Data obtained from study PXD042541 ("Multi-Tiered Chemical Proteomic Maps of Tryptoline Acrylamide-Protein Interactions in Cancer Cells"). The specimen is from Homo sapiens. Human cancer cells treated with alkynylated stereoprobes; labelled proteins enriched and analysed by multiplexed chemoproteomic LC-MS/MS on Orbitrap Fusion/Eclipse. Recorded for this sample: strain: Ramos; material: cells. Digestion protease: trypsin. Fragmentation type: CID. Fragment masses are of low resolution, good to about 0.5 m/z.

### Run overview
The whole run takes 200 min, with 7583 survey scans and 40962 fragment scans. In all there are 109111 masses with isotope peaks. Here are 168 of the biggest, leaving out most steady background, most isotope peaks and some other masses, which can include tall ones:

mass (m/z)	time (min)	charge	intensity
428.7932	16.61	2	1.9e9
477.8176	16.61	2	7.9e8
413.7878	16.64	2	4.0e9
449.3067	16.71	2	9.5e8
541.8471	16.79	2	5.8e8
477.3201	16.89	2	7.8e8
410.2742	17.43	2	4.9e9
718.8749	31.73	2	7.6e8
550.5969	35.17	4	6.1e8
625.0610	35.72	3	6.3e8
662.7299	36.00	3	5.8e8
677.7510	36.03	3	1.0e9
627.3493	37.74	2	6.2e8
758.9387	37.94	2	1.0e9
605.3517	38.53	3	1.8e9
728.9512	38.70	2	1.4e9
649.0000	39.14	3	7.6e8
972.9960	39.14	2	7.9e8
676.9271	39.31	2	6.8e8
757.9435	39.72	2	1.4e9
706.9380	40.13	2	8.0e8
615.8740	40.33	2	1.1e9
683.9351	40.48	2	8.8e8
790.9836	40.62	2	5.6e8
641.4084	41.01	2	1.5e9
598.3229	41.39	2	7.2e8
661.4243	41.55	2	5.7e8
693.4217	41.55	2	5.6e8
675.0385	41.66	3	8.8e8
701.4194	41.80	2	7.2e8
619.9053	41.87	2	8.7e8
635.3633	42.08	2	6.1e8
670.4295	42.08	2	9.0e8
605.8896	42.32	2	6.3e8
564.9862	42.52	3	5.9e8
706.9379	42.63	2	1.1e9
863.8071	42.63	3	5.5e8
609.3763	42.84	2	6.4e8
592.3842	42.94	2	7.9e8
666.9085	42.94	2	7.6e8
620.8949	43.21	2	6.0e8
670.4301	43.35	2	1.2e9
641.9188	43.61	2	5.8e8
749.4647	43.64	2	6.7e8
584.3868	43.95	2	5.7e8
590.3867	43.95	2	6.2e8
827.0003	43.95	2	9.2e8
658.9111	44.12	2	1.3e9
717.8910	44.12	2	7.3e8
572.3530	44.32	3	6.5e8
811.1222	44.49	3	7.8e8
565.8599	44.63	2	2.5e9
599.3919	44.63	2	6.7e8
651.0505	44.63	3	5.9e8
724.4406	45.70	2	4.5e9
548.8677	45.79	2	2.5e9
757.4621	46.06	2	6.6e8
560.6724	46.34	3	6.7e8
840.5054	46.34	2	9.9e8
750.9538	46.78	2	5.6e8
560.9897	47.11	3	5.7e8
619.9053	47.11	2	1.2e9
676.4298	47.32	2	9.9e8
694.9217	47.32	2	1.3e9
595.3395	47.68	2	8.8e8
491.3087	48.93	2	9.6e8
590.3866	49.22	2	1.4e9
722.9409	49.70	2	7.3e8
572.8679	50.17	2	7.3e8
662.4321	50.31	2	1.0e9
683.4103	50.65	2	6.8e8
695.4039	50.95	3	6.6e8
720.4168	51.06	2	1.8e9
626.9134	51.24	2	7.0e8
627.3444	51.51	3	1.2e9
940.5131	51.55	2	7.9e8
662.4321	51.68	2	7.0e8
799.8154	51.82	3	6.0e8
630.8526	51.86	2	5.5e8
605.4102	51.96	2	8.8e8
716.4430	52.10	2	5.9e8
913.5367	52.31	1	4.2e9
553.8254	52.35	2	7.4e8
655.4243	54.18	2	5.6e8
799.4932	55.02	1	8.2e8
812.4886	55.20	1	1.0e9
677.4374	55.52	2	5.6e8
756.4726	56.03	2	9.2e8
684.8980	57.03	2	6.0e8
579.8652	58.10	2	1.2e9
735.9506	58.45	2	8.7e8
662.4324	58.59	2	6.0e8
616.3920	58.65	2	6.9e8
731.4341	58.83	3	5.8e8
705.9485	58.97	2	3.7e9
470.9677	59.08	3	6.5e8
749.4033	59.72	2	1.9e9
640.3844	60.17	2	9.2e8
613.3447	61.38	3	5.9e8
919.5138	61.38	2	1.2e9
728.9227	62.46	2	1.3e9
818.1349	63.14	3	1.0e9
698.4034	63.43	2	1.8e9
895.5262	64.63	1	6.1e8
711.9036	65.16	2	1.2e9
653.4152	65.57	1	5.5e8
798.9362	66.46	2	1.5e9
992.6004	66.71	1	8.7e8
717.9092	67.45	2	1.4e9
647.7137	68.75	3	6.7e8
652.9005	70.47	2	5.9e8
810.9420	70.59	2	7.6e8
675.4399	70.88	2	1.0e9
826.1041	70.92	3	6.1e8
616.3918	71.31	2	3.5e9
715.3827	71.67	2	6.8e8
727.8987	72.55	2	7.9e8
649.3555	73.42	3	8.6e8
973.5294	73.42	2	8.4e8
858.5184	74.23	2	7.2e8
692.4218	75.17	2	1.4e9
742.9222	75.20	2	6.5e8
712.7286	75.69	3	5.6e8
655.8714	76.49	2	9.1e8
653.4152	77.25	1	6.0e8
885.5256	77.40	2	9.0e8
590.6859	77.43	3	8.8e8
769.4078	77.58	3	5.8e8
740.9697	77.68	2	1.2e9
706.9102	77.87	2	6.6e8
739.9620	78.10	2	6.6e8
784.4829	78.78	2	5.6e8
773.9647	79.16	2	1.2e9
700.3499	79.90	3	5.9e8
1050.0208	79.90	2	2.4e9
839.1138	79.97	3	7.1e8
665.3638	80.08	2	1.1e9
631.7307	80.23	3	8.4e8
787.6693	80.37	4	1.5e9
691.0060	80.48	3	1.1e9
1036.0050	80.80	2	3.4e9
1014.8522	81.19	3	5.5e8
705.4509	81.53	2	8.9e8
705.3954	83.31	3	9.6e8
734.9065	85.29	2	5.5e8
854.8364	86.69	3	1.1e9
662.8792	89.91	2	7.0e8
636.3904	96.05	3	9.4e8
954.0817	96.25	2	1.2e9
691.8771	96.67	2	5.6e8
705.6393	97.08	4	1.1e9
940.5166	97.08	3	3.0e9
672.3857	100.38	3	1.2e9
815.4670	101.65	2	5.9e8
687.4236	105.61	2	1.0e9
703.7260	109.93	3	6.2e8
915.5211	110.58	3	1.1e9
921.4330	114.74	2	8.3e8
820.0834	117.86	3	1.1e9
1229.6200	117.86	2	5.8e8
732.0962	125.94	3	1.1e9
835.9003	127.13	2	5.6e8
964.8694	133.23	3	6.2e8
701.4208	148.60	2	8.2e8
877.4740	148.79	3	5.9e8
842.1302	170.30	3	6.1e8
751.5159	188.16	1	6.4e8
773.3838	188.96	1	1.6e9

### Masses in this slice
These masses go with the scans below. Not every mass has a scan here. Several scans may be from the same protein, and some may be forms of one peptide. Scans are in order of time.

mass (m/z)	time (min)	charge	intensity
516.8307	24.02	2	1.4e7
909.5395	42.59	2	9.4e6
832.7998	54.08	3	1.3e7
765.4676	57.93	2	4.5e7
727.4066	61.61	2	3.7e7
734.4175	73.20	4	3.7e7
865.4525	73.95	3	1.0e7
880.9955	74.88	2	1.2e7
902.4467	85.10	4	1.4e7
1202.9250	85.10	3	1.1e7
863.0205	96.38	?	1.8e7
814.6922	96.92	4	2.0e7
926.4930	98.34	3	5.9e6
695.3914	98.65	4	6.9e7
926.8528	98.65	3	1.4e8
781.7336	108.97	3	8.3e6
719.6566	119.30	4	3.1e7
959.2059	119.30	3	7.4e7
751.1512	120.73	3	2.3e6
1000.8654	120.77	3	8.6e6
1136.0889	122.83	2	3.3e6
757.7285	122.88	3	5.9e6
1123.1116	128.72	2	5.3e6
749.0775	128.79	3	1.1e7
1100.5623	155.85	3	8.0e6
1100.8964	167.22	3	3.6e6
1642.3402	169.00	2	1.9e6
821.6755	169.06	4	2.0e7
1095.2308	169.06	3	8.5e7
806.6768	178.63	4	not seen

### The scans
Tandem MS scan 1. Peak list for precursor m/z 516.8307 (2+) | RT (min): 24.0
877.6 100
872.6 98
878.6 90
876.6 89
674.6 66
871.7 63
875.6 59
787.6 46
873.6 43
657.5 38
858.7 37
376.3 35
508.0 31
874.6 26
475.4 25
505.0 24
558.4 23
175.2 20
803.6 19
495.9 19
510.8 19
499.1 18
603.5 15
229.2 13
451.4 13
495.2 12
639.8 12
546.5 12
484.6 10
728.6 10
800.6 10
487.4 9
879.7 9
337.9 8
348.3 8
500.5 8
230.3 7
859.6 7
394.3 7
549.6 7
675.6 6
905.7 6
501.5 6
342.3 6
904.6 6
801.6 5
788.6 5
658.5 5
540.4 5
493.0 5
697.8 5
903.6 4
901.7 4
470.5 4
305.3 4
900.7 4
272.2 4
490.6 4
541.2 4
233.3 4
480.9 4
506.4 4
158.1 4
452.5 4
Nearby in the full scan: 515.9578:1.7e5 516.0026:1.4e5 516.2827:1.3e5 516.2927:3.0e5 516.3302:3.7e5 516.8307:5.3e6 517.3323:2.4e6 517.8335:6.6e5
Best hit: [+304.2071]-AVAGAIAR
ID confidence: 99%
Source protein: Docking protein 3 (DOK3, Q7L591)
Annotation: 158.1: y1-17 | 175.2: y1 | 229.2: y2-17 | 342.3: y3-17 | 348.3: a1 | 376.3: b1 | 475.4: b2 | 487.4: y5 | 508.0: parent-18^2 | 540.4: y6-18 | 546.5: b3 | 558.4: y6 | 603.5: b4 | 657.5: y7 | 658.5: y7 iso1 | 674.6: b5 | 675.6: b5 iso1 | 787.6: b6 | 788.6: b6 iso1 | 858.7: b7 | 859.6: b7 iso1

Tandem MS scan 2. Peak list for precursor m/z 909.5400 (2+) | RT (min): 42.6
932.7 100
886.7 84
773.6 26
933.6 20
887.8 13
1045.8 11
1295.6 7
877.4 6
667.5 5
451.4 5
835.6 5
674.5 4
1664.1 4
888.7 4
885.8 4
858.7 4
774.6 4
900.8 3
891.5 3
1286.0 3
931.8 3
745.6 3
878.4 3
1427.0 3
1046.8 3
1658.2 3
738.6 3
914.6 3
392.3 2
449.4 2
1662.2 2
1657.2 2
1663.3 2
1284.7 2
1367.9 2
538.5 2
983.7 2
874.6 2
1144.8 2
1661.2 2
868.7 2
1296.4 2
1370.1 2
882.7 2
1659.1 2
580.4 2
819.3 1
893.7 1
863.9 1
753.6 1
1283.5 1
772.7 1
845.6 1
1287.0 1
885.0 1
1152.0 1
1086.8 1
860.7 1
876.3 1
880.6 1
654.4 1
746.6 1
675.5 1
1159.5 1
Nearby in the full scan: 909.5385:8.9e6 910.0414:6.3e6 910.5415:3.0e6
Best hit: [+304.2071]-SGPQVIPPASEK[+304.2071]
ID confidence: 99%
Source protein: Beta/gamma crystallin domain-containing protein 1 (CRYBG1, Q9Y4K1)
Annotation: 392.3: b1 | 449.4: b2 | 451.4: y1 | 667.5: y3 | 674.5: b4 | 675.5: b4 iso1 | 738.6: y4 | 745.6: a5 | 773.6: b5 | 774.6: b5 iso1 | 835.6: y5 | 858.7: a6 | 886.7: b6 | 887.8: b6 iso1 | 900.8: parent-18^2 | 914.6: y6-18 | 932.7: y6 | 933.6: y6 iso1 | 983.7: b7 | 1045.8: y7 | 1046.8: y7 iso1 | 1367.9: b11 | 1427.0: y11

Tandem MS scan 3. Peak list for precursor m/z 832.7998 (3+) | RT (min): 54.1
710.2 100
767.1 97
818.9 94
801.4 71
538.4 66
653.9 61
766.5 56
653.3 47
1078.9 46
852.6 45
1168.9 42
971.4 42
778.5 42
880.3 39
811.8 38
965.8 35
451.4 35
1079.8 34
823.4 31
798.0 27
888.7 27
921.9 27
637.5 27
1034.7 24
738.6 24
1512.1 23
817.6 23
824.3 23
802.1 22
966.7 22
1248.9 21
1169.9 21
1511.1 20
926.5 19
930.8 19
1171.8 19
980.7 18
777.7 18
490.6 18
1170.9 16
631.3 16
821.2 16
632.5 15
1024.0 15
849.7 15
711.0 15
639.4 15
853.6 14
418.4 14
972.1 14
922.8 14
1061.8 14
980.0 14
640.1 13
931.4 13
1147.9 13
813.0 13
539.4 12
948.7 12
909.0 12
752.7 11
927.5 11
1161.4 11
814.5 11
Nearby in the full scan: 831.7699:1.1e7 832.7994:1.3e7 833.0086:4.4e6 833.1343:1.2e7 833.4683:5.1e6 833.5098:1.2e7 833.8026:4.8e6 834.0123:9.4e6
Best hit: [+304.2071]-GGTQYDQNHIILNTVSK[+304.2071]
ID confidence: 99%
Source protein: Beta/gamma crystallin domain-containing protein 1 (CRYBG1, Q9Y4K1)
Annotation: 451.4: y1 | 538.4: y2 | 539.4: y2 iso1 | 637.5: y3 | 653.3: b9^2 | 710.2: b10^2 | 738.6: y4 | 766.5: b11^2 | 823.4: b12^2 | 852.6: y5 | 853.6: y5 iso1 | 880.3: b13^2 | 926.5: b6 | 927.5: b6 iso1 | 930.8: b14^2 | 948.7: y6-17 | 965.8: y6 | 966.7: y6 iso1 | 980.0: b15^2 or y14-18^2 | 1024.0: b16^2 | 1061.8: y7-17 | 1078.9: y7 | 1079.8: y7 iso1

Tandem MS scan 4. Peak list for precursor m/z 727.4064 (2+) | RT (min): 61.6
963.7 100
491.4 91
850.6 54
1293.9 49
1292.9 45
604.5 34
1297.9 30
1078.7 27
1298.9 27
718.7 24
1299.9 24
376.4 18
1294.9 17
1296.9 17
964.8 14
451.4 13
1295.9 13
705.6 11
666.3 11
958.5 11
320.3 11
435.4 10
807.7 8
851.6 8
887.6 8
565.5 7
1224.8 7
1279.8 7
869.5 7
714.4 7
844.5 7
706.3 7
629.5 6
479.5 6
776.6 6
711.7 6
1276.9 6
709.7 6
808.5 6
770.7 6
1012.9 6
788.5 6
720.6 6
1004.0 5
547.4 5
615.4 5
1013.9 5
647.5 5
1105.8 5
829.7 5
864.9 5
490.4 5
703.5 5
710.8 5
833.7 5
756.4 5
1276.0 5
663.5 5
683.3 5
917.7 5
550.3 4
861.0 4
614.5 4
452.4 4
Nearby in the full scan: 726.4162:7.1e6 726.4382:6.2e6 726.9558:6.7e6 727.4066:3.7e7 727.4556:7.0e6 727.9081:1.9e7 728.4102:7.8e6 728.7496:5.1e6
Best hit: [+304.2071]-ADIPSVAFSSR
ID confidence: 99%
Source protein: DDB1- and CUL4-associated factor 4 (DCAF4, Q8WV16)
Annotation: 376.4: b1 | 491.4: b2 | 550.3: y5-17 | 604.5: b3 | 666.3: y6 | 718.7: parent-18^2 | 788.5: b5 | 850.6: y8 | 851.6: y8 iso1 | 869.5: b6-18 | 887.6: b6 | 958.5: b7 | 963.7: y9 | 964.8: y9 iso1 | 1078.7: y10 | 1105.8: b8 | 1279.8: b10

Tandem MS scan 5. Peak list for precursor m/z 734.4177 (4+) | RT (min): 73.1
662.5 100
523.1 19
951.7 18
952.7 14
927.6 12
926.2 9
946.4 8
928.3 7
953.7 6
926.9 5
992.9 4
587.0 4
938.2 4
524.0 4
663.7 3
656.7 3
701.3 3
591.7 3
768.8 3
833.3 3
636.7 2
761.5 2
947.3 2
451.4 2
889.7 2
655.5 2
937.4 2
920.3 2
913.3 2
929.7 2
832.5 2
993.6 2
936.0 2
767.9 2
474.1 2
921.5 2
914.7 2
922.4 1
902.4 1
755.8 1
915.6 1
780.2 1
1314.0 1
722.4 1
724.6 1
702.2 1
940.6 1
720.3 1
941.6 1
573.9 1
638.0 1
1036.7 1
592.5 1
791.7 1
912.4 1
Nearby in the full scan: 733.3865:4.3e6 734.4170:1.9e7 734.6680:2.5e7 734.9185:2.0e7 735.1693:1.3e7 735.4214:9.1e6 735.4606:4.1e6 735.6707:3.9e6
Best hit: [+304.2071]-RLLELDQVEGTGRPDPQAGFK[+304.2071]
ID confidence: 99%
Source protein: Docking protein 3 (DOK3, Q7L591)
Annotation: 451.4: y1 | 523.1: b6^2 | 587.0: b7^2 | 636.7: b8^2 | 926.2: b14-18^2 | 946.4: y15^2 | 951.7: y6 | 992.9: b15^2

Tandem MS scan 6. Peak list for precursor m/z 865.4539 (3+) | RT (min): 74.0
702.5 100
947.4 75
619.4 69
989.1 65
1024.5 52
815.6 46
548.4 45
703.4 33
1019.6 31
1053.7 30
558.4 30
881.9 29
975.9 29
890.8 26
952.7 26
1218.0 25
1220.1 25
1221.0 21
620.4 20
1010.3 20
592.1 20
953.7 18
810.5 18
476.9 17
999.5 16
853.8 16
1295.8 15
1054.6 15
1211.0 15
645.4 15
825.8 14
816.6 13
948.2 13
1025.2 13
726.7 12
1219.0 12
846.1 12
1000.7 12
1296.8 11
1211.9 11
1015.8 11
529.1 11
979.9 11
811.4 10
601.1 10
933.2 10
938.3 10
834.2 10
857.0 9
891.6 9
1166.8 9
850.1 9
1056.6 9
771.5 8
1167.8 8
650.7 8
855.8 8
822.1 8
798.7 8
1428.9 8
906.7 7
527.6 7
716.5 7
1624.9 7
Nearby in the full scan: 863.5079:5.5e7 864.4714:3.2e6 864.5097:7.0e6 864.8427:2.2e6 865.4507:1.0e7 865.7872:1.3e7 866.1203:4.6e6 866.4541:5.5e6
Best hit: [+304.2071]-QDAPPWGSGVELTHLGSPSAQR
ID confidence: 99%
Source protein: PH and SEC7 domain-containing protein 4 (PSD4, Q8NDX1)
Annotation: 476.9: y9^2 | 527.6: y10^2 | 548.4: b2 | 558.4: y5 | 601.1: b9^2 | 619.4: b3 | 620.4: b3 iso1 | 645.4: y6 | 702.5: y7 | 703.4: y7 iso1 | 716.5: b4 | 726.7: y14^2 | 771.5: b12^2 | 815.6: y8 | 816.6: y8 iso1 | 822.1: b13^2 | 890.8: b14^2 | 938.3: b15-18^2 | 947.4: b15^2 | 952.7: y9 | 953.7: y9 iso1 | 975.9: b16^2 | 999.5: b6 | 1000.7: b6 iso1 | 1010.3: b17-18^2 | 1024.5: y20^2 | 1053.7: y10 | 1054.6: y10 iso1 | 1056.6: b7 | 1166.8: y11 | 1211.0: b21^2 | 1295.8: y12 | 1296.8: y12 iso1 | 1428.9: b11 | 1624.9: b13-18

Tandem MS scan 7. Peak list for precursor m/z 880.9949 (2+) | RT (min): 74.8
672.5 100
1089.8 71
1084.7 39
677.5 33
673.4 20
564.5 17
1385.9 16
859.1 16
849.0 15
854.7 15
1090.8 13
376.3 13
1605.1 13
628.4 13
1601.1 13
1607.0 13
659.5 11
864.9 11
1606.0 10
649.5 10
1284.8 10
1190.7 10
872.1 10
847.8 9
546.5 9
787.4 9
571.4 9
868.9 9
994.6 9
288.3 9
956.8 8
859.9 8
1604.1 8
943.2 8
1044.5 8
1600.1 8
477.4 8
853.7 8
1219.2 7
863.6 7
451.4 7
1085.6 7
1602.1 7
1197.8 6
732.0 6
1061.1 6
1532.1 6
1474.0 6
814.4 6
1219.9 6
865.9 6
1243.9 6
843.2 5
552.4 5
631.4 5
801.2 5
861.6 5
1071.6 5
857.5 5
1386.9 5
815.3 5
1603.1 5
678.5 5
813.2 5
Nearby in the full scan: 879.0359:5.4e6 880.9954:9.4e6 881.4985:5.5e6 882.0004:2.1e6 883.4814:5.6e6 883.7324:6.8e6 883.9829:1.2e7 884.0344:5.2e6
Best hit: [+304.2071]-ATSLPSLDTPGELR
ID confidence: 99%
Source protein: Docking protein 3 (DOK3, Q7L591)
Annotation: 288.3: y2 | 376.3: b1 | 477.4: b2 | 546.5: b3-18 | 564.5: b3 | 571.4: y5 | 649.5: a4 | 659.5: b4-18 | 672.5: y6 | 673.4: y6 iso1 | 677.5: b4 | 678.5: b4 iso1 | 787.4: y7 | 861.6: b6 | 872.1: parent-18^2 | 956.8: b7-18 | 1071.6: b8-18 | 1084.7: y10 | 1085.6: y10 iso1 | 1089.8: b8 | 1090.8: b8 iso1 | 1190.7: b9 | 1197.8: y11 | 1284.8: y12 | 1385.9: y13 | 1386.9: y13 iso1 | 1474.0: b12

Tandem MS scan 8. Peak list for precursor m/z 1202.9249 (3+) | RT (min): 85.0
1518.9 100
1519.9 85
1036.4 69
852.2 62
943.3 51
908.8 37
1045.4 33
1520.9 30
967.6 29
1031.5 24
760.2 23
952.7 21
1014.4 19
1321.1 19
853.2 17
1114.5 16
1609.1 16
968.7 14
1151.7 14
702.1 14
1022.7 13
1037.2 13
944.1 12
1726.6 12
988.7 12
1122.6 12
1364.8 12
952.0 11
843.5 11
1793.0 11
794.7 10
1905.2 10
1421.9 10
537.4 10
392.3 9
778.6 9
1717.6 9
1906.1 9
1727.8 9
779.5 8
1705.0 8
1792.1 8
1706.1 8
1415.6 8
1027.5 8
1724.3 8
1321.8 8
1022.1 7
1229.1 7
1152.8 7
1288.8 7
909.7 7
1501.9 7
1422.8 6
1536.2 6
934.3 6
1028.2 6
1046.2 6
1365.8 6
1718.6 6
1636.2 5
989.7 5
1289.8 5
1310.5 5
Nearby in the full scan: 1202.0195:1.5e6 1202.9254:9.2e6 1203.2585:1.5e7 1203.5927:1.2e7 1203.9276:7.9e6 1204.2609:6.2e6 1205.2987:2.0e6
Best hit: [+304.2071]-SPTTSPIYHNGQDLSWPGPANDSTLEAQYR
ID confidence: 99%
Source protein: Docking protein 3 (DOK3, Q7L591)
Annotation: 392.3: b1 | 537.4: y4 | 702.1: b10^2 | 760.2: y14^2 | 778.6: b5 | 794.7: b12^2 | 852.2: b13^2 | 908.8: b14^2 | 943.3: b15-18^2 | 952.0: b15^2 | 967.6: y8 | 968.7: y8 iso1 | 988.7: b7 | 989.7: b7 iso1 | 1036.4: b16-18^2 | 1045.4: b16^2 | 1151.7: b8 | 1152.8: b8 iso1 | 1229.1: y22^2 | 1288.8: b9 | 1289.8: b9 iso1 | 1310.5: y23^2 | 1321.1: b22^2 | 1364.8: y12 | 1365.8: y12 iso1 | 1415.6: y25^2 | 1421.9: y13 | 1422.8: y13 iso1 | 1501.9: y14-17 | 1518.9: y14 | 1519.9: y14 iso1 | 1536.2: b26^2 | 1705.0: y15 | 1706.1: y15 iso1 | 1792.1: y16 | 1793.0: y16 iso1 | 1905.2: y17 | 1906.1: y17 iso1

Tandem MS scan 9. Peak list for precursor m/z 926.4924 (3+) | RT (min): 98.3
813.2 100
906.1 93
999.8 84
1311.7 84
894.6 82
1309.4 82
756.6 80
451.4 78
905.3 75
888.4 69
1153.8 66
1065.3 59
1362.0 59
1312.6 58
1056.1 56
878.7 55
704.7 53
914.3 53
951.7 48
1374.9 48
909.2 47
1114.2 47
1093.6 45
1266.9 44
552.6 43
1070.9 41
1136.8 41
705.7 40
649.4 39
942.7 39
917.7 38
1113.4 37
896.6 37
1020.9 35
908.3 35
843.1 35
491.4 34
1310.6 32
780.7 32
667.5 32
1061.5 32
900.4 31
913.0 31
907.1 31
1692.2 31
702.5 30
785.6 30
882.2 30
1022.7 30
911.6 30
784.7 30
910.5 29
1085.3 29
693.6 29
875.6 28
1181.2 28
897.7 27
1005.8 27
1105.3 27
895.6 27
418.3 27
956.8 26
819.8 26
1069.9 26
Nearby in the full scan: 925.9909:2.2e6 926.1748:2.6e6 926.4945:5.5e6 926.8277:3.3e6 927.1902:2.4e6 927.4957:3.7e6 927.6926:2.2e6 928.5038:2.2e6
Best hit: [+304.2071]-ESQPEMSPALHLMQNLDTK[+304.2071]
ID confidence: 99%
Source protein: Beta/gamma crystallin domain-containing protein 1 (CRYBG1, Q9Y4K1)
Annotation: 451.4: y1 | 552.6: y2 | 649.4: b3 | 667.5: y3 | 693.6: y9-18^2 | 702.5: y9^2 | 756.6: b11^2 | 780.7: y4 | 785.6: y11-18^2 | 813.2: b12^2 | 843.1: y12^2 | 875.6: b5 | 878.7: b13^2 | 894.6: y5 | 895.6: y5 iso1 | 942.7: b14^2 | 999.8: b15^2 | 1005.8: y6-17 | 1022.7: y6 | 1056.1: b16^2 | 1065.3: y16^2 | 1093.6: b7 | 1153.8: y7 | 1266.9: y8 | 1374.9: b10

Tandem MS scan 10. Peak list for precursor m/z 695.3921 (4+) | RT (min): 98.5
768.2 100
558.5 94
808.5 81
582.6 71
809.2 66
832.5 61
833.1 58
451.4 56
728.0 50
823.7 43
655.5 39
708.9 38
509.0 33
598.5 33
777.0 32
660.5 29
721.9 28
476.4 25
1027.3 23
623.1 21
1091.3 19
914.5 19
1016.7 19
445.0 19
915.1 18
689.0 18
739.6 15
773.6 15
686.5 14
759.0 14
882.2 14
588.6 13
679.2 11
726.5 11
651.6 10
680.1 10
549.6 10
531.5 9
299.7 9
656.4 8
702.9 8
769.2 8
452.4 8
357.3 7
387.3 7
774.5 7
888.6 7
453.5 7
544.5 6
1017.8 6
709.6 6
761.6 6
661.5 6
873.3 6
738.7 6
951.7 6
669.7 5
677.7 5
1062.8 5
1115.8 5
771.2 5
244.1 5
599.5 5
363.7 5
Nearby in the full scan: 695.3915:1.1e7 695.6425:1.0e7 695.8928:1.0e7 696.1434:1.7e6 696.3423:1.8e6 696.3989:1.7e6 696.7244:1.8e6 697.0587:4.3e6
Relative to scan 5, this peptide measures about 156.10 Da lighter. Recurring here: that scan's y1 and y6. Shifted by that mass, divided by the ion's charge: scan 5's b6^2 to 445.0 (b5^2 here), b8^2 to 558.5 (b7^2 here), b15^2 to 914.5 (b14^2 here).
Best hit: [+304.2071]-LLELDQVEGTGRPDPQAGFK[+304.2071]
ID confidence: 99%
Source protein: Docking protein 3 (DOK3, Q7L591)
Annotation: 299.7: y2^2 | 363.7: y4^2 | 445.0: b5^2 | 451.4: y1 | 452.4: y1 iso1 | 476.4: y6^2 | 531.5: b2 | 558.5: b7^2 | 582.6: y8^2 | 588.6: y14^3 | 598.5: y2 | 599.5: y2 iso1 | 623.1: b8^2 | 651.6: b9^2 or y9-18^2 | 655.5: y3 | 656.4: y3 iso1 | 660.5: b3 | 661.5: b3 iso1 | 689.0: y10^2 | 726.5: y4 | 739.6: y11^2 | 759.0: y12-18^2 | 768.2: y12^2 | 773.6: b4 | 774.5: b4 iso1 | 808.5: b12^2 | 832.5: y13^2 | 882.2: y14^2 | 888.6: b5 | 914.5: b14^2 | 951.7: y6 | 1016.7: b6 | 1017.8: b6 iso1 | 1027.3: b16^2 | 1062.8: b17^2 | 1091.3: b18^2 | 1115.8: b7

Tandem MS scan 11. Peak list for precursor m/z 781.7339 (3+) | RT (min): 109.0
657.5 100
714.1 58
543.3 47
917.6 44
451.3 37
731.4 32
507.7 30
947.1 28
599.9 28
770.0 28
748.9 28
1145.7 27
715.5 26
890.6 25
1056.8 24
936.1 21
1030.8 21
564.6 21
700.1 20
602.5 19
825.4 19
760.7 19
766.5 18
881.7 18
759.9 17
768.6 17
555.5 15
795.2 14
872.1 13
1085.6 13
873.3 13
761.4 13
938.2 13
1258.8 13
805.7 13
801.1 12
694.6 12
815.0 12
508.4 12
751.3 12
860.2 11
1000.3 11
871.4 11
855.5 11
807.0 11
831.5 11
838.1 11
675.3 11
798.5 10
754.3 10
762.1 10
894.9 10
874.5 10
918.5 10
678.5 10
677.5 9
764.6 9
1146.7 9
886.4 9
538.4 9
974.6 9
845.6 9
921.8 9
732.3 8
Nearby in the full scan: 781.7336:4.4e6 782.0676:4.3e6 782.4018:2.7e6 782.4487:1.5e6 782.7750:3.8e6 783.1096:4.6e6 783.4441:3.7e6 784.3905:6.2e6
Best hit: [+304.2071]-LHC[+57.0215]PSDALDLWEEQLGR
ID confidence: 99%
Source protein: PH and SEC7 domain-containing protein 4 (PSD4, Q8NDX1)
Annotation: 507.7: b6^2 | 543.3: b7^2 | 555.5: b2 | 599.9: b8^2 | 602.5: y5 | 657.5: b9^2 | 714.1: b10^2 | 715.5: b3 | 731.4: y6 | 732.3: y6 iso1 | 766.5: y13^2 | 815.0: y14^2 | 881.7: b5-18 | 917.6: y7 | 918.5: y7 iso1 | 936.1: b13^2 | 1000.3: b14^2 | 1030.8: y8 | 1056.8: b15^2 | 1085.6: b7 | 1145.7: y9 | 1146.7: y9 iso1 | 1258.8: y10

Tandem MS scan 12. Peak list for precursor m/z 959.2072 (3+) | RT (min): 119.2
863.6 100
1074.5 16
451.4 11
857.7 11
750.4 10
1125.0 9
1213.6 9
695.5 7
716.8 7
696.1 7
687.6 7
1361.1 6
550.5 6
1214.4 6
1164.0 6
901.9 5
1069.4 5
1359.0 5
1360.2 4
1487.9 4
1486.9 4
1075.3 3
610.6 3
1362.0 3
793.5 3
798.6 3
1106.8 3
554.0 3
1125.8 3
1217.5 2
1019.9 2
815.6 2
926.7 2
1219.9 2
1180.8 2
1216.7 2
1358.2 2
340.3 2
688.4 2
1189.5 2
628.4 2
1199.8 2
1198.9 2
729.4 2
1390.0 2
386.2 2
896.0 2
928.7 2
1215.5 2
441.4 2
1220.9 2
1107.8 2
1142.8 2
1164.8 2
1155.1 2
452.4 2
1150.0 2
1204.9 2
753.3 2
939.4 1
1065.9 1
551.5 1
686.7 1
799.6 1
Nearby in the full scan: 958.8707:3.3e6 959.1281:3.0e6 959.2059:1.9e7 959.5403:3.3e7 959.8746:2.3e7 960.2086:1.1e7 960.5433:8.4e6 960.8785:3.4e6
Best hit: [+42.0106]-MDPLETPIK[+304.2071]DGILYQQHVK[+304.2071]
ID confidence: 99%
Source protein: Docking protein 3 (DOK3, Q7L591)
Annotation: 451.4: y1 | 452.4: y1 iso1 | 550.5: y2 | 551.5: y2 iso1 | 554.0: y6^2 | 610.6: y7^2 | 687.6: y3 | 688.4: y3 iso1 | 695.5: y9^2 | 750.4: y14^3 | 815.6: y4 | 863.6: y17^3 | 926.7: y5-17 | 1074.5: y13^2 | 1106.8: y6 | 1107.8: y6 iso1 | 1125.0: y14^2 | 1164.0: b17^2 | 1189.5: y15^2 | 1213.6: b18^2 | 1219.9: y7 | 1220.9: y7 iso1 | 1487.9: y10-17

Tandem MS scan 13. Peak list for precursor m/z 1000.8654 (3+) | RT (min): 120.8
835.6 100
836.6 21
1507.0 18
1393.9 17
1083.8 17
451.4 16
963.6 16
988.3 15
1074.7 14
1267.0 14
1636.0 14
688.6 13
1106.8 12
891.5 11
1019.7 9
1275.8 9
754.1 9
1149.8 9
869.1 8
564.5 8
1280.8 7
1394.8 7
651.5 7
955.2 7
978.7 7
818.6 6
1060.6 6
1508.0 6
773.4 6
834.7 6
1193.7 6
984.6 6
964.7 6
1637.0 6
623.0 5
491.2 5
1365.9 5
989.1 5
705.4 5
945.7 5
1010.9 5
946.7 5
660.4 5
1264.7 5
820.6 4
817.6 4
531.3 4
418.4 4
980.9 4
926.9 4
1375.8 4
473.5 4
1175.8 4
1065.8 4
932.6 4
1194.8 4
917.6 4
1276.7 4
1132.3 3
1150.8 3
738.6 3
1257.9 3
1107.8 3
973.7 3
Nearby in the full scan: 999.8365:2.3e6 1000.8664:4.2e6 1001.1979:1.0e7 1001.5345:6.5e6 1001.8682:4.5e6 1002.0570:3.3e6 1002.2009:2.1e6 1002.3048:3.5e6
Best hit: [+304.2071]-WTLDASQSSLLETDGEQPSSLK[+304.2071]
ID confidence: 99%
Source protein: PH and SEC7 domain-containing protein 4 (PSD4, Q8NDX1)
Annotation: 418.4: y5^2 | 451.4: y1 | 651.5: y3 | 688.6: b3-17 or b10-18^2 | 705.4: b3 | 738.6: y4 | 754.1: b11^2 | 817.6: y5-18 | 820.6: b4 | 835.6: y5 | 836.6: y5 iso1 | 869.1: b13^2 | 891.5: b5 | 917.6: b14-18^2 | 945.7: y6-18 | 955.2: b15^2 | 963.6: y6 | 964.7: y6 iso1 | 978.7: b6 | 1019.7: b16^2 | 1074.7: y7-18 or b17-18^2 | 1083.8: b17^2 | 1106.8: b7 | 1107.8: b7 iso1 | 1132.3: b18^2 | 1149.8: y8 | 1150.8: y8 iso1 | 1193.7: b8 | 1194.8: b8 iso1 | 1264.7: y9 | 1267.0: b21-18^2 | 1275.8: b21^2 | 1280.8: b9 | 1365.9: y10 | 1375.8: b10-18 | 1393.9: b10 | 1394.8: b10 iso1 | 1507.0: b11 | 1508.0: b11 iso1 | 1636.0: b12 | 1637.0: b12 iso1

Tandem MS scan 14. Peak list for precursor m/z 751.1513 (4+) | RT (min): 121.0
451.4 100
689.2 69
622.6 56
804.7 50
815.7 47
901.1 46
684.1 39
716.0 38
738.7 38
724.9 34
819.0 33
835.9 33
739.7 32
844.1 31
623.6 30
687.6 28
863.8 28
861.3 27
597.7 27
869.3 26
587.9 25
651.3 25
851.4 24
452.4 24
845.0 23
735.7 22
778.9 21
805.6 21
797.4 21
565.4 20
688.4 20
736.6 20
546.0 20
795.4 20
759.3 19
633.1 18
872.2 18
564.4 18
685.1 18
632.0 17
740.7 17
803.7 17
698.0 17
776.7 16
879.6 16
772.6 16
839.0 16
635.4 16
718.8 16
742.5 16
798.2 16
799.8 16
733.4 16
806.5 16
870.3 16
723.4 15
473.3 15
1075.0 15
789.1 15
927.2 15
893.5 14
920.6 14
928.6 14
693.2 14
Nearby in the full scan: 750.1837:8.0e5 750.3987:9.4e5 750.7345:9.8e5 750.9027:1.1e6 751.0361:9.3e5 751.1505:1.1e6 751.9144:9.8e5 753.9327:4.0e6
Best hit: [+304.2071]-WTLDASQSSLLETDGEQPSSLK[+304.2071] via the M+1 peak
ID confidence: 60%
Source protein: PH and SEC7 domain-containing protein 4 (PSD4, Q8NDX1), if the peptide is right
Annotation: 451.4: y1 | 452.4: y1 iso1 | 564.4: y2 or a2 | 687.6: b3-18 | 738.7: y4 | 804.7: y12^2 | 835.9: y5 | 861.3: y13^2 | 869.3: b13^2

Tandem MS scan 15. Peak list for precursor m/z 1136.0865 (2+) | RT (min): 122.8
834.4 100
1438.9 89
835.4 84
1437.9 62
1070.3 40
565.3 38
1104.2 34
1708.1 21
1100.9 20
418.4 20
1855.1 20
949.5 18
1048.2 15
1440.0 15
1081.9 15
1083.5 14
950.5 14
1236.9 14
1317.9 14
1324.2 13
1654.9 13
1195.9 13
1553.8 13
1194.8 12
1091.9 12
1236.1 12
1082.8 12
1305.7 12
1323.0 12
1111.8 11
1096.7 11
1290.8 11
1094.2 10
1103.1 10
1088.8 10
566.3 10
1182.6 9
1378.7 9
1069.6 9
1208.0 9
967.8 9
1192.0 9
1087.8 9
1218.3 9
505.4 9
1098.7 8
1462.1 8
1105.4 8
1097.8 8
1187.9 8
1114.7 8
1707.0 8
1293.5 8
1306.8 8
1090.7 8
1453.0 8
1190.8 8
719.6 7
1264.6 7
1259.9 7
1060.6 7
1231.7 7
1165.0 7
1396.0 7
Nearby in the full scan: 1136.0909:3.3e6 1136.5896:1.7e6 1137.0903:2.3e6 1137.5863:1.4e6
Best hit: [+304.2071]-ISLTTFNIQDGPDFQDR
ID confidence: 99%
Source protein: Thioredoxin, mitochondrial (TXN2, Q99757)
Annotation: 418.4: b1 or y3 | 505.4: b2 | 565.3: y4 | 566.3: y4 iso1 | 719.6: b4 | 834.4: y7 | 949.5: y8 | 950.5: y8 iso1 | 967.8: b6 | 1060.6: y9-17 | 1190.8: y10 | 1194.8: b8 | 1323.0: b9 | 1437.9: b10 | 1707.0: b13

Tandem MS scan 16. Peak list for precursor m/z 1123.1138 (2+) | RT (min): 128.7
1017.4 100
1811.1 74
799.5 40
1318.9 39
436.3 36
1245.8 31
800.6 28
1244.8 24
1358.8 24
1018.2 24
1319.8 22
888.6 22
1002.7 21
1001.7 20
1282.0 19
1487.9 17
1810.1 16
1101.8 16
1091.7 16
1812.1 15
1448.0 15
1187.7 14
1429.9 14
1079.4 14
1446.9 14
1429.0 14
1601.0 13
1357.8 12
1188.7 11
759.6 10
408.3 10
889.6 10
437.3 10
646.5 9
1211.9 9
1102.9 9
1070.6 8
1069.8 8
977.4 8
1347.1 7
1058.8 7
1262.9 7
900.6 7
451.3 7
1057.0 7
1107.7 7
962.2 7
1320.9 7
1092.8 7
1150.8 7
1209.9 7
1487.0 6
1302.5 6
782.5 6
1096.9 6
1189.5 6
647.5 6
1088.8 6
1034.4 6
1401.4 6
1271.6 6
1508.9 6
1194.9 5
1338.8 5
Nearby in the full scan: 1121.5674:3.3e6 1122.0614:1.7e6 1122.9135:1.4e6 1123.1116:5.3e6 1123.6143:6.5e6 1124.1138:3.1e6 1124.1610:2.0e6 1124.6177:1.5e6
Best hit: [+304.2071]-MPLLELGGETTPPLSTER
ID confidence: 99%
Source protein: Beta/gamma crystallin domain-containing protein 1 (CRYBG1, Q9Y4K1)
Annotation: 408.3: a1 | 436.3: b1 | 437.3: b1 iso1 | 646.5: b3 | 759.6: b4 | 782.5: y7-17 | 799.5: y7 | 888.6: b5 | 889.6: b5 iso1 | 900.6: y8 | 1001.7: y9 or b6 | 1058.8: b7 | 1187.7: y11 | 1188.7: y11 iso1 | 1244.8: b9 or y12 | 1357.8: y13 | 1429.0: b11-18 | 1446.9: b11 | 1448.0: b11 iso1 | 1487.0: y14 | 1810.1: y17

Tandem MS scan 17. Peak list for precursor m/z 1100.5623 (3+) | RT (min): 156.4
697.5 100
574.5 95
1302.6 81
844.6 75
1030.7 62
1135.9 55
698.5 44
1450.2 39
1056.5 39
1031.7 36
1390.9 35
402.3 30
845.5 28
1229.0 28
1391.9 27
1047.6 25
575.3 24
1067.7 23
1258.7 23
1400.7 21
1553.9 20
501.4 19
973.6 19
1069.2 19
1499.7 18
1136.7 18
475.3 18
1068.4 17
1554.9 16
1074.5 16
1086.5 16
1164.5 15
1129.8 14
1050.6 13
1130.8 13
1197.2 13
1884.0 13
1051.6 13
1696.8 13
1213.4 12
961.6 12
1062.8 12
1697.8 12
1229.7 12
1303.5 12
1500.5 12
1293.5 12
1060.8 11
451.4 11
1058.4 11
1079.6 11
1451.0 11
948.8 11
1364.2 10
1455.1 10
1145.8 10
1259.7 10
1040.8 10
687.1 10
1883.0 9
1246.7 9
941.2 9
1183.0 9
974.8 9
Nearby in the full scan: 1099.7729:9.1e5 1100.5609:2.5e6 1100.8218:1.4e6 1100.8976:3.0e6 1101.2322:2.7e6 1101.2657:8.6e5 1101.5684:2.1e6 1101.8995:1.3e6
Best hit: [+304.2071]-GLVPM[+15.9949]EENSIYSSWQEVGEFPVVVQR
ID confidence: 90%
Source protein: Docking protein 3 (DOK3, Q7L591)
Annotation: 402.3: y3 | 475.3: b2 | 501.4: y4 | 574.5: b3 | 575.3: b3 iso1 | 697.5: y6 | 698.5: y6 iso1 | 844.6: y7 | 845.5: y7 iso1 | 973.6: y8 | 1030.7: y9 | 1031.7: y9 iso1 | 1086.5: b16^2 | 1129.8: y10 | 1135.9: b17^2 | 1164.5: b18^2 | 1229.0: b19^2 | 1258.7: y11 | 1302.6: b20^2 | 1390.9: b10 | 1391.9: b10 iso1 | 1400.7: b22^2 | 1450.2: b23^2 | 1499.7: b24^2 | 1553.9: b11 | 1554.9: b11 iso1

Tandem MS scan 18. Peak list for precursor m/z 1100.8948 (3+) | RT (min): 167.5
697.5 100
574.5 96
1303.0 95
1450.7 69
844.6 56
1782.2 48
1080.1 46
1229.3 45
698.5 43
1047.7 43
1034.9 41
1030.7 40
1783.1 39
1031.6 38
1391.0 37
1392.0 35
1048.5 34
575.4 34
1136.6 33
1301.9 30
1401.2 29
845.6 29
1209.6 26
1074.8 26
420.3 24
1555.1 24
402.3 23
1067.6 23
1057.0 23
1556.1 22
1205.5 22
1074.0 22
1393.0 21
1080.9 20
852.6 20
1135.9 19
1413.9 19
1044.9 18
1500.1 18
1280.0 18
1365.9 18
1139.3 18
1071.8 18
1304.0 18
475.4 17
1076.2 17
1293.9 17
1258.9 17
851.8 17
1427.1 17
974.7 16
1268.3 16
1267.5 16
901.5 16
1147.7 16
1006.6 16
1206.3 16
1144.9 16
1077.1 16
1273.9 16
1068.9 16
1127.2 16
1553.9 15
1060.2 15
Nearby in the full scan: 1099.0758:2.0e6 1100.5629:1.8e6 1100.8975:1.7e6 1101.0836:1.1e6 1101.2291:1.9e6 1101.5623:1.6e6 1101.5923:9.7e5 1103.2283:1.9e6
Best hit: [+304.2071]-GLVPM[+15.9949]EENSIYSSWQ[+0.9840]EVGEFPVVVQR
ID confidence: 35%
Lower-ranked matches: [+304.2071]-GLVPM[+15.9949]EEN[+0.9840]SIYSSWQEVGEFPVVVQR (prob. 30%); [+304.2071]-GLVPM[+15.9949]EENSIYSSWQEVGEFPVVVQR via the M+1 peak (prob. 10%)
Source protein: Docking protein 3 (DOK3, Q7L591), if the peptide is right
Annotation, taking the likeliest candidate: 402.3: y3 | 475.4: b2 | 574.5: b3 | 575.4: b3 iso1 | 697.5: y6 | 698.5: y6 iso1 | 844.6: y7 | 845.6: y7 iso1 | 1030.7: y9 | 1127.2: b17-18^2 | 1229.3: b19^2 | 1293.9: b20-18^2 | 1303.0: b20^2 | 1401.2: b22^2 | 1413.9: y24^2 | 1500.1: b24^2 | 1553.9: b11

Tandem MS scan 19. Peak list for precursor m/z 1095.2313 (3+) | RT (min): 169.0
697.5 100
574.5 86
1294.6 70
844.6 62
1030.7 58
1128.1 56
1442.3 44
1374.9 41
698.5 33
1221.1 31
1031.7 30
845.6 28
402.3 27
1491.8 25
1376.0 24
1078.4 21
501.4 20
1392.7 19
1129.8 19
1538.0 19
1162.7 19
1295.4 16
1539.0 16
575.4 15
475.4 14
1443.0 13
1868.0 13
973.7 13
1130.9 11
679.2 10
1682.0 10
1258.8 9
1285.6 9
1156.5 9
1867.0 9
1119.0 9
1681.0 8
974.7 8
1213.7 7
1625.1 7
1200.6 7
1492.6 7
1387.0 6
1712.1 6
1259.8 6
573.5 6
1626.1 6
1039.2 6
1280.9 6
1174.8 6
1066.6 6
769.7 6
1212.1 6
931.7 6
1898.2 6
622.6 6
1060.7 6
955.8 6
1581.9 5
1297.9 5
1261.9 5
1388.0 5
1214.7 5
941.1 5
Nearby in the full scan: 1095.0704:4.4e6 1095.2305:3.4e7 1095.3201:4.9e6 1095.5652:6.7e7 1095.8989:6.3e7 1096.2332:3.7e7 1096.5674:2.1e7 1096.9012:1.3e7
Against scan 17, the neutral mass is about 15.99 Da lighter. Shared peaks include that scan's y3, y4, y6, y7, y8, y9, y10 and y11. Shifted by that mass, divided by the ion's charge: scan 17's b10 to 1374.9, b11 to 1538.0, b16^2 to 1078.4, b18^2 to 1156.5, b19^2 to 1221.1.
Best hit: [+304.2071]-GLVPMEENSIYSSWQEVGEFPVVVQR
ID confidence: 99%
Source protein: Docking protein 3 (DOK3, Q7L591)
Annotation: 402.3: y3 | 475.4: b2 | 501.4: y4 | 574.5: b3 | 575.4: b3 iso1 | 697.5: y6 | 698.5: y6 iso1 | 844.6: y7 | 845.6: y7 iso1 | 931.7: b6 | 955.8: y16^2 | 973.7: y8 | 974.7: y8 iso1 | 1030.7: y9 | 1031.7: y9 iso1 | 1060.7: b7 | 1078.4: b16^2 | 1129.8: y10 | 1130.9: y10 iso1 | 1156.5: b18^2 | 1174.8: b8 | 1221.1: b19^2 | 1258.8: y11 | 1259.8: y11 iso1 | 1261.9: b9 | 1294.6: b20^2 | 1374.9: b10 | 1376.0: b10 iso1 | 1387.0: y12 | 1388.0: y12 iso1 | 1538.0: b11 | 1539.0: b11 iso1 | 1625.1: b12 | 1626.1: b12 iso1 | 1712.1: b13 | 1898.2: b14

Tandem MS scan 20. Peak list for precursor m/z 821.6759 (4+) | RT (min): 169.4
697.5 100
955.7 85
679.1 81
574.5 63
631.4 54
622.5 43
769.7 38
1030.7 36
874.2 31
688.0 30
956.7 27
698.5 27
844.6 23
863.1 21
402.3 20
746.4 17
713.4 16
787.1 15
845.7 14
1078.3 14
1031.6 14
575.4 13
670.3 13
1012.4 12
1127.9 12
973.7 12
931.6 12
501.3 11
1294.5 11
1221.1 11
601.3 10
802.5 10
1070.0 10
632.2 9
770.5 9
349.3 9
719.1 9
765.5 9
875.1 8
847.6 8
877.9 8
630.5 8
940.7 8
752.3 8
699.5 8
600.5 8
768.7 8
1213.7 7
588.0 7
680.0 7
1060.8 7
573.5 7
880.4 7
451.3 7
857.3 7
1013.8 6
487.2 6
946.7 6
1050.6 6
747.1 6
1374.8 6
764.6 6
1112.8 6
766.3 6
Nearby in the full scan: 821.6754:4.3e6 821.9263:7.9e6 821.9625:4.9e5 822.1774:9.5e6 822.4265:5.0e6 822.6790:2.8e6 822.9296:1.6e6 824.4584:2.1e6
The same neutral mass as scan 19, in a different charge state and at about the same time. Shared peaks include scan 19's b20^2, y3, y4, y6, y7, y8, y9 and y16^2.
Best hit: [+304.2071]-GLVPMEENSIYSSWQEVGEFPVVVQR
ID confidence: 99%
Source protein: Docking protein 3 (DOK3, Q7L591)
Annotation: 349.3: y6^2 | 402.3: y3 | 501.3: y4 | 574.5: b3 | 575.4: b3 iso1 | 600.5: y5 | 631.4: b9^2 | 688.0: b10^2 | 697.5: y6 | 698.5: y6 iso1 | 769.7: b11^2 | 787.1: y13^2 | 802.5: b5 | 844.6: y7 | 845.7: y7 iso1 | 847.6: b13-18^2 | 874.2: y15^2 | 931.6: b6 | 940.7: b14-18^2 | 946.7: y16-18^2 | 955.7: y16^2 | 973.7: y8 | 1012.4: y17^2 | 1030.7: y9 | 1031.6: y9 iso1 | 1060.8: b7 | 1078.3: b16^2 | 1127.9: b17^2 | 1221.1: b19^2 | 1294.5: b20^2 | 1374.8: b10

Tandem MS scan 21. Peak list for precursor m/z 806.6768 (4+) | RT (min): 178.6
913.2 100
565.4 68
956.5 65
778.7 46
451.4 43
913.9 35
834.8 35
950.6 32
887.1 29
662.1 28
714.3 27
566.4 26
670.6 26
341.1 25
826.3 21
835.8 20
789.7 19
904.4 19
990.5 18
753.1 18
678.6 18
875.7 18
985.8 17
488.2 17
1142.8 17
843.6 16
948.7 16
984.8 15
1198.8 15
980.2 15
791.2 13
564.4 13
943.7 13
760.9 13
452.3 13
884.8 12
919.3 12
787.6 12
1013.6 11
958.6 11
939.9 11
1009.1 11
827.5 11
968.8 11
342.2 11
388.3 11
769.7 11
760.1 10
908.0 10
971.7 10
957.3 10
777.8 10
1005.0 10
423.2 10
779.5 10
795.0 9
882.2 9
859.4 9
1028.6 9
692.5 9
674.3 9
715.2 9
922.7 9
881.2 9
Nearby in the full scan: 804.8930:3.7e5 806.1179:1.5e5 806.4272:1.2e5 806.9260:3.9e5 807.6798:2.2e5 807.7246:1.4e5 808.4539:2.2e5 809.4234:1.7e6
Best hit: [+42.0106]-ASSAEGDEGTVVALAGVLQSGFQELSLNK[+304.2071]
ID confidence: 90%
Source protein: Lysophospholipid acyltransferase 5 (LPCAT3, Q6P1A2)
Annotation: 341.1: b4-18 | 451.4: y1 | 452.3: y1 iso1 | 488.2: b5 | 565.4: y2 | 566.4: y2 iso1 | 670.6: y9^2 | 678.6: y3 | 778.7: b17^2 | 971.7: b21^2

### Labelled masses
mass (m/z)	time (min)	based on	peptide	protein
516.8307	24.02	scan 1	[+304.2071]-AVAGAIAR	DOK3
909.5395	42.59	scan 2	[+304.2071]-SGPQVIPPASEK[+304.2071]	CRYBG1
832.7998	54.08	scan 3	[+304.2071]-GGTQYDQNHIILNTVSK[+304.2071]	CRYBG1
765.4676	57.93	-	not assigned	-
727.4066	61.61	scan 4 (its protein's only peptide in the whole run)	[+304.2071]-ADIPSVAFSSR	DCAF4 (rests on one peptide)
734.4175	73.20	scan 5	[+304.2071]-RLLELDQVEGTGRPDPQAGFK[+304.2071]	DOK3
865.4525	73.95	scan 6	[+304.2071]-QDAPPWGSGVELTHLGSPSAQR	PSD4
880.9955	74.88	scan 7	[+304.2071]-ATSLPSLDTPGELR	DOK3
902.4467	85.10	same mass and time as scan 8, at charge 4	[+304.2071]-SPTTSPIYHNGQDLSWPGPANDSTLEAQYR	DOK3
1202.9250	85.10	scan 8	[+304.2071]-SPTTSPIYHNGQDLSWPGPANDSTLEAQYR	DOK3
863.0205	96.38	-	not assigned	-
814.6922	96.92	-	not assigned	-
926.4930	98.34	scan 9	[+304.2071]-ESQPEMSPALHLMQNLDTK[+304.2071]	CRYBG1
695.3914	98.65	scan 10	[+304.2071]-LLELDQVEGTGRPDPQAGFK[+304.2071]	DOK3
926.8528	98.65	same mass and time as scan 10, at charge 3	[+304.2071]-LLELDQVEGTGRPDPQAGFK[+304.2071]	DOK3
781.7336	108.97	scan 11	[+304.2071]-LHC[+57.0215]PSDALDLWEEQLGR	PSD4
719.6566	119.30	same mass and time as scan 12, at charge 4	[+42.0106]-MDPLETPIK[+304.2071]DGILYQQHVK[+304.2071]	DOK3
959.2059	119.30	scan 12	[+42.0106]-MDPLETPIK[+304.2071]DGILYQQHVK[+304.2071]	DOK3
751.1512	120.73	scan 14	[+304.2071]-WTLDASQSSLLETDGEQPSSLK[+304.2071] via the M+1 peak (uncertain)	PSD4, if the peptide is right
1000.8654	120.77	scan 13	[+304.2071]-WTLDASQSSLLETDGEQPSSLK[+304.2071]	PSD4
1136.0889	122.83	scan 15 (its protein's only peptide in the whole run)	[+304.2071]-ISLTTFNIQDGPDFQDR	TXN2 (rests on one peptide)
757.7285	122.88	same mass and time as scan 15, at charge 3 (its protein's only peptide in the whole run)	[+304.2071]-ISLTTFNIQDGPDFQDR	TXN2 (rests on one peptide)
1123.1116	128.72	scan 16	[+304.2071]-MPLLELGGETTPPLSTER	CRYBG1
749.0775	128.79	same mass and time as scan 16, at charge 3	[+304.2071]-MPLLELGGETTPPLSTER	CRYBG1
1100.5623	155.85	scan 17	[+304.2071]-GLVPM[+15.9949]EENSIYSSWQEVGEFPVVVQR	DOK3
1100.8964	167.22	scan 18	[+304.2071]-GLVPM[+15.9949]EENSIYSSWQ[+0.9840]EVGEFPVVVQR (only a guess)	DOK3, if the peptide is right
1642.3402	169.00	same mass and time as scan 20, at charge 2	[+304.2071]-GLVPMEENSIYSSWQEVGEFPVVVQR	DOK3
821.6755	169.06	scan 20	[+304.2071]-GLVPMEENSIYSSWQEVGEFPVVVQR	DOK3
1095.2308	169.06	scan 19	[+304.2071]-GLVPMEENSIYSSWQEVGEFPVVVQR	DOK3
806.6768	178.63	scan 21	[+42.0106]-ASSAEGDEGTVVALAGVLQSGFQELSLNK[+304.2071]	LPCAT3

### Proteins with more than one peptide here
- Scans 1, 5, 7, 8, 10, 12, 17, 19 and 20: 7 peptides of Docking protein 3 (DOK3, Q7L591). These scans cover residues 57-75, 198-223, 302-309, 328-341 and 425-475 of its 496 residues. Scan 18 may belong here too.
- Scans 2, 3, 9 and 16: 4 peptides of Beta/gamma crystallin domain-containing protein 1 (CRYBG1, Q9Y4K1). These scans cover residues 923-940, 1025-1036, 1166-1184 and 2101-2117 of its 2131 residues.
- Scans 6, 11 and 13: 3 peptides of PH and SEC7 domain-containing protein 4 (PSD4, Q8NDX1). These scans cover residues 102-123, 483-504 and 986-1002 of its 1056 residues. Scan 14 may belong here too.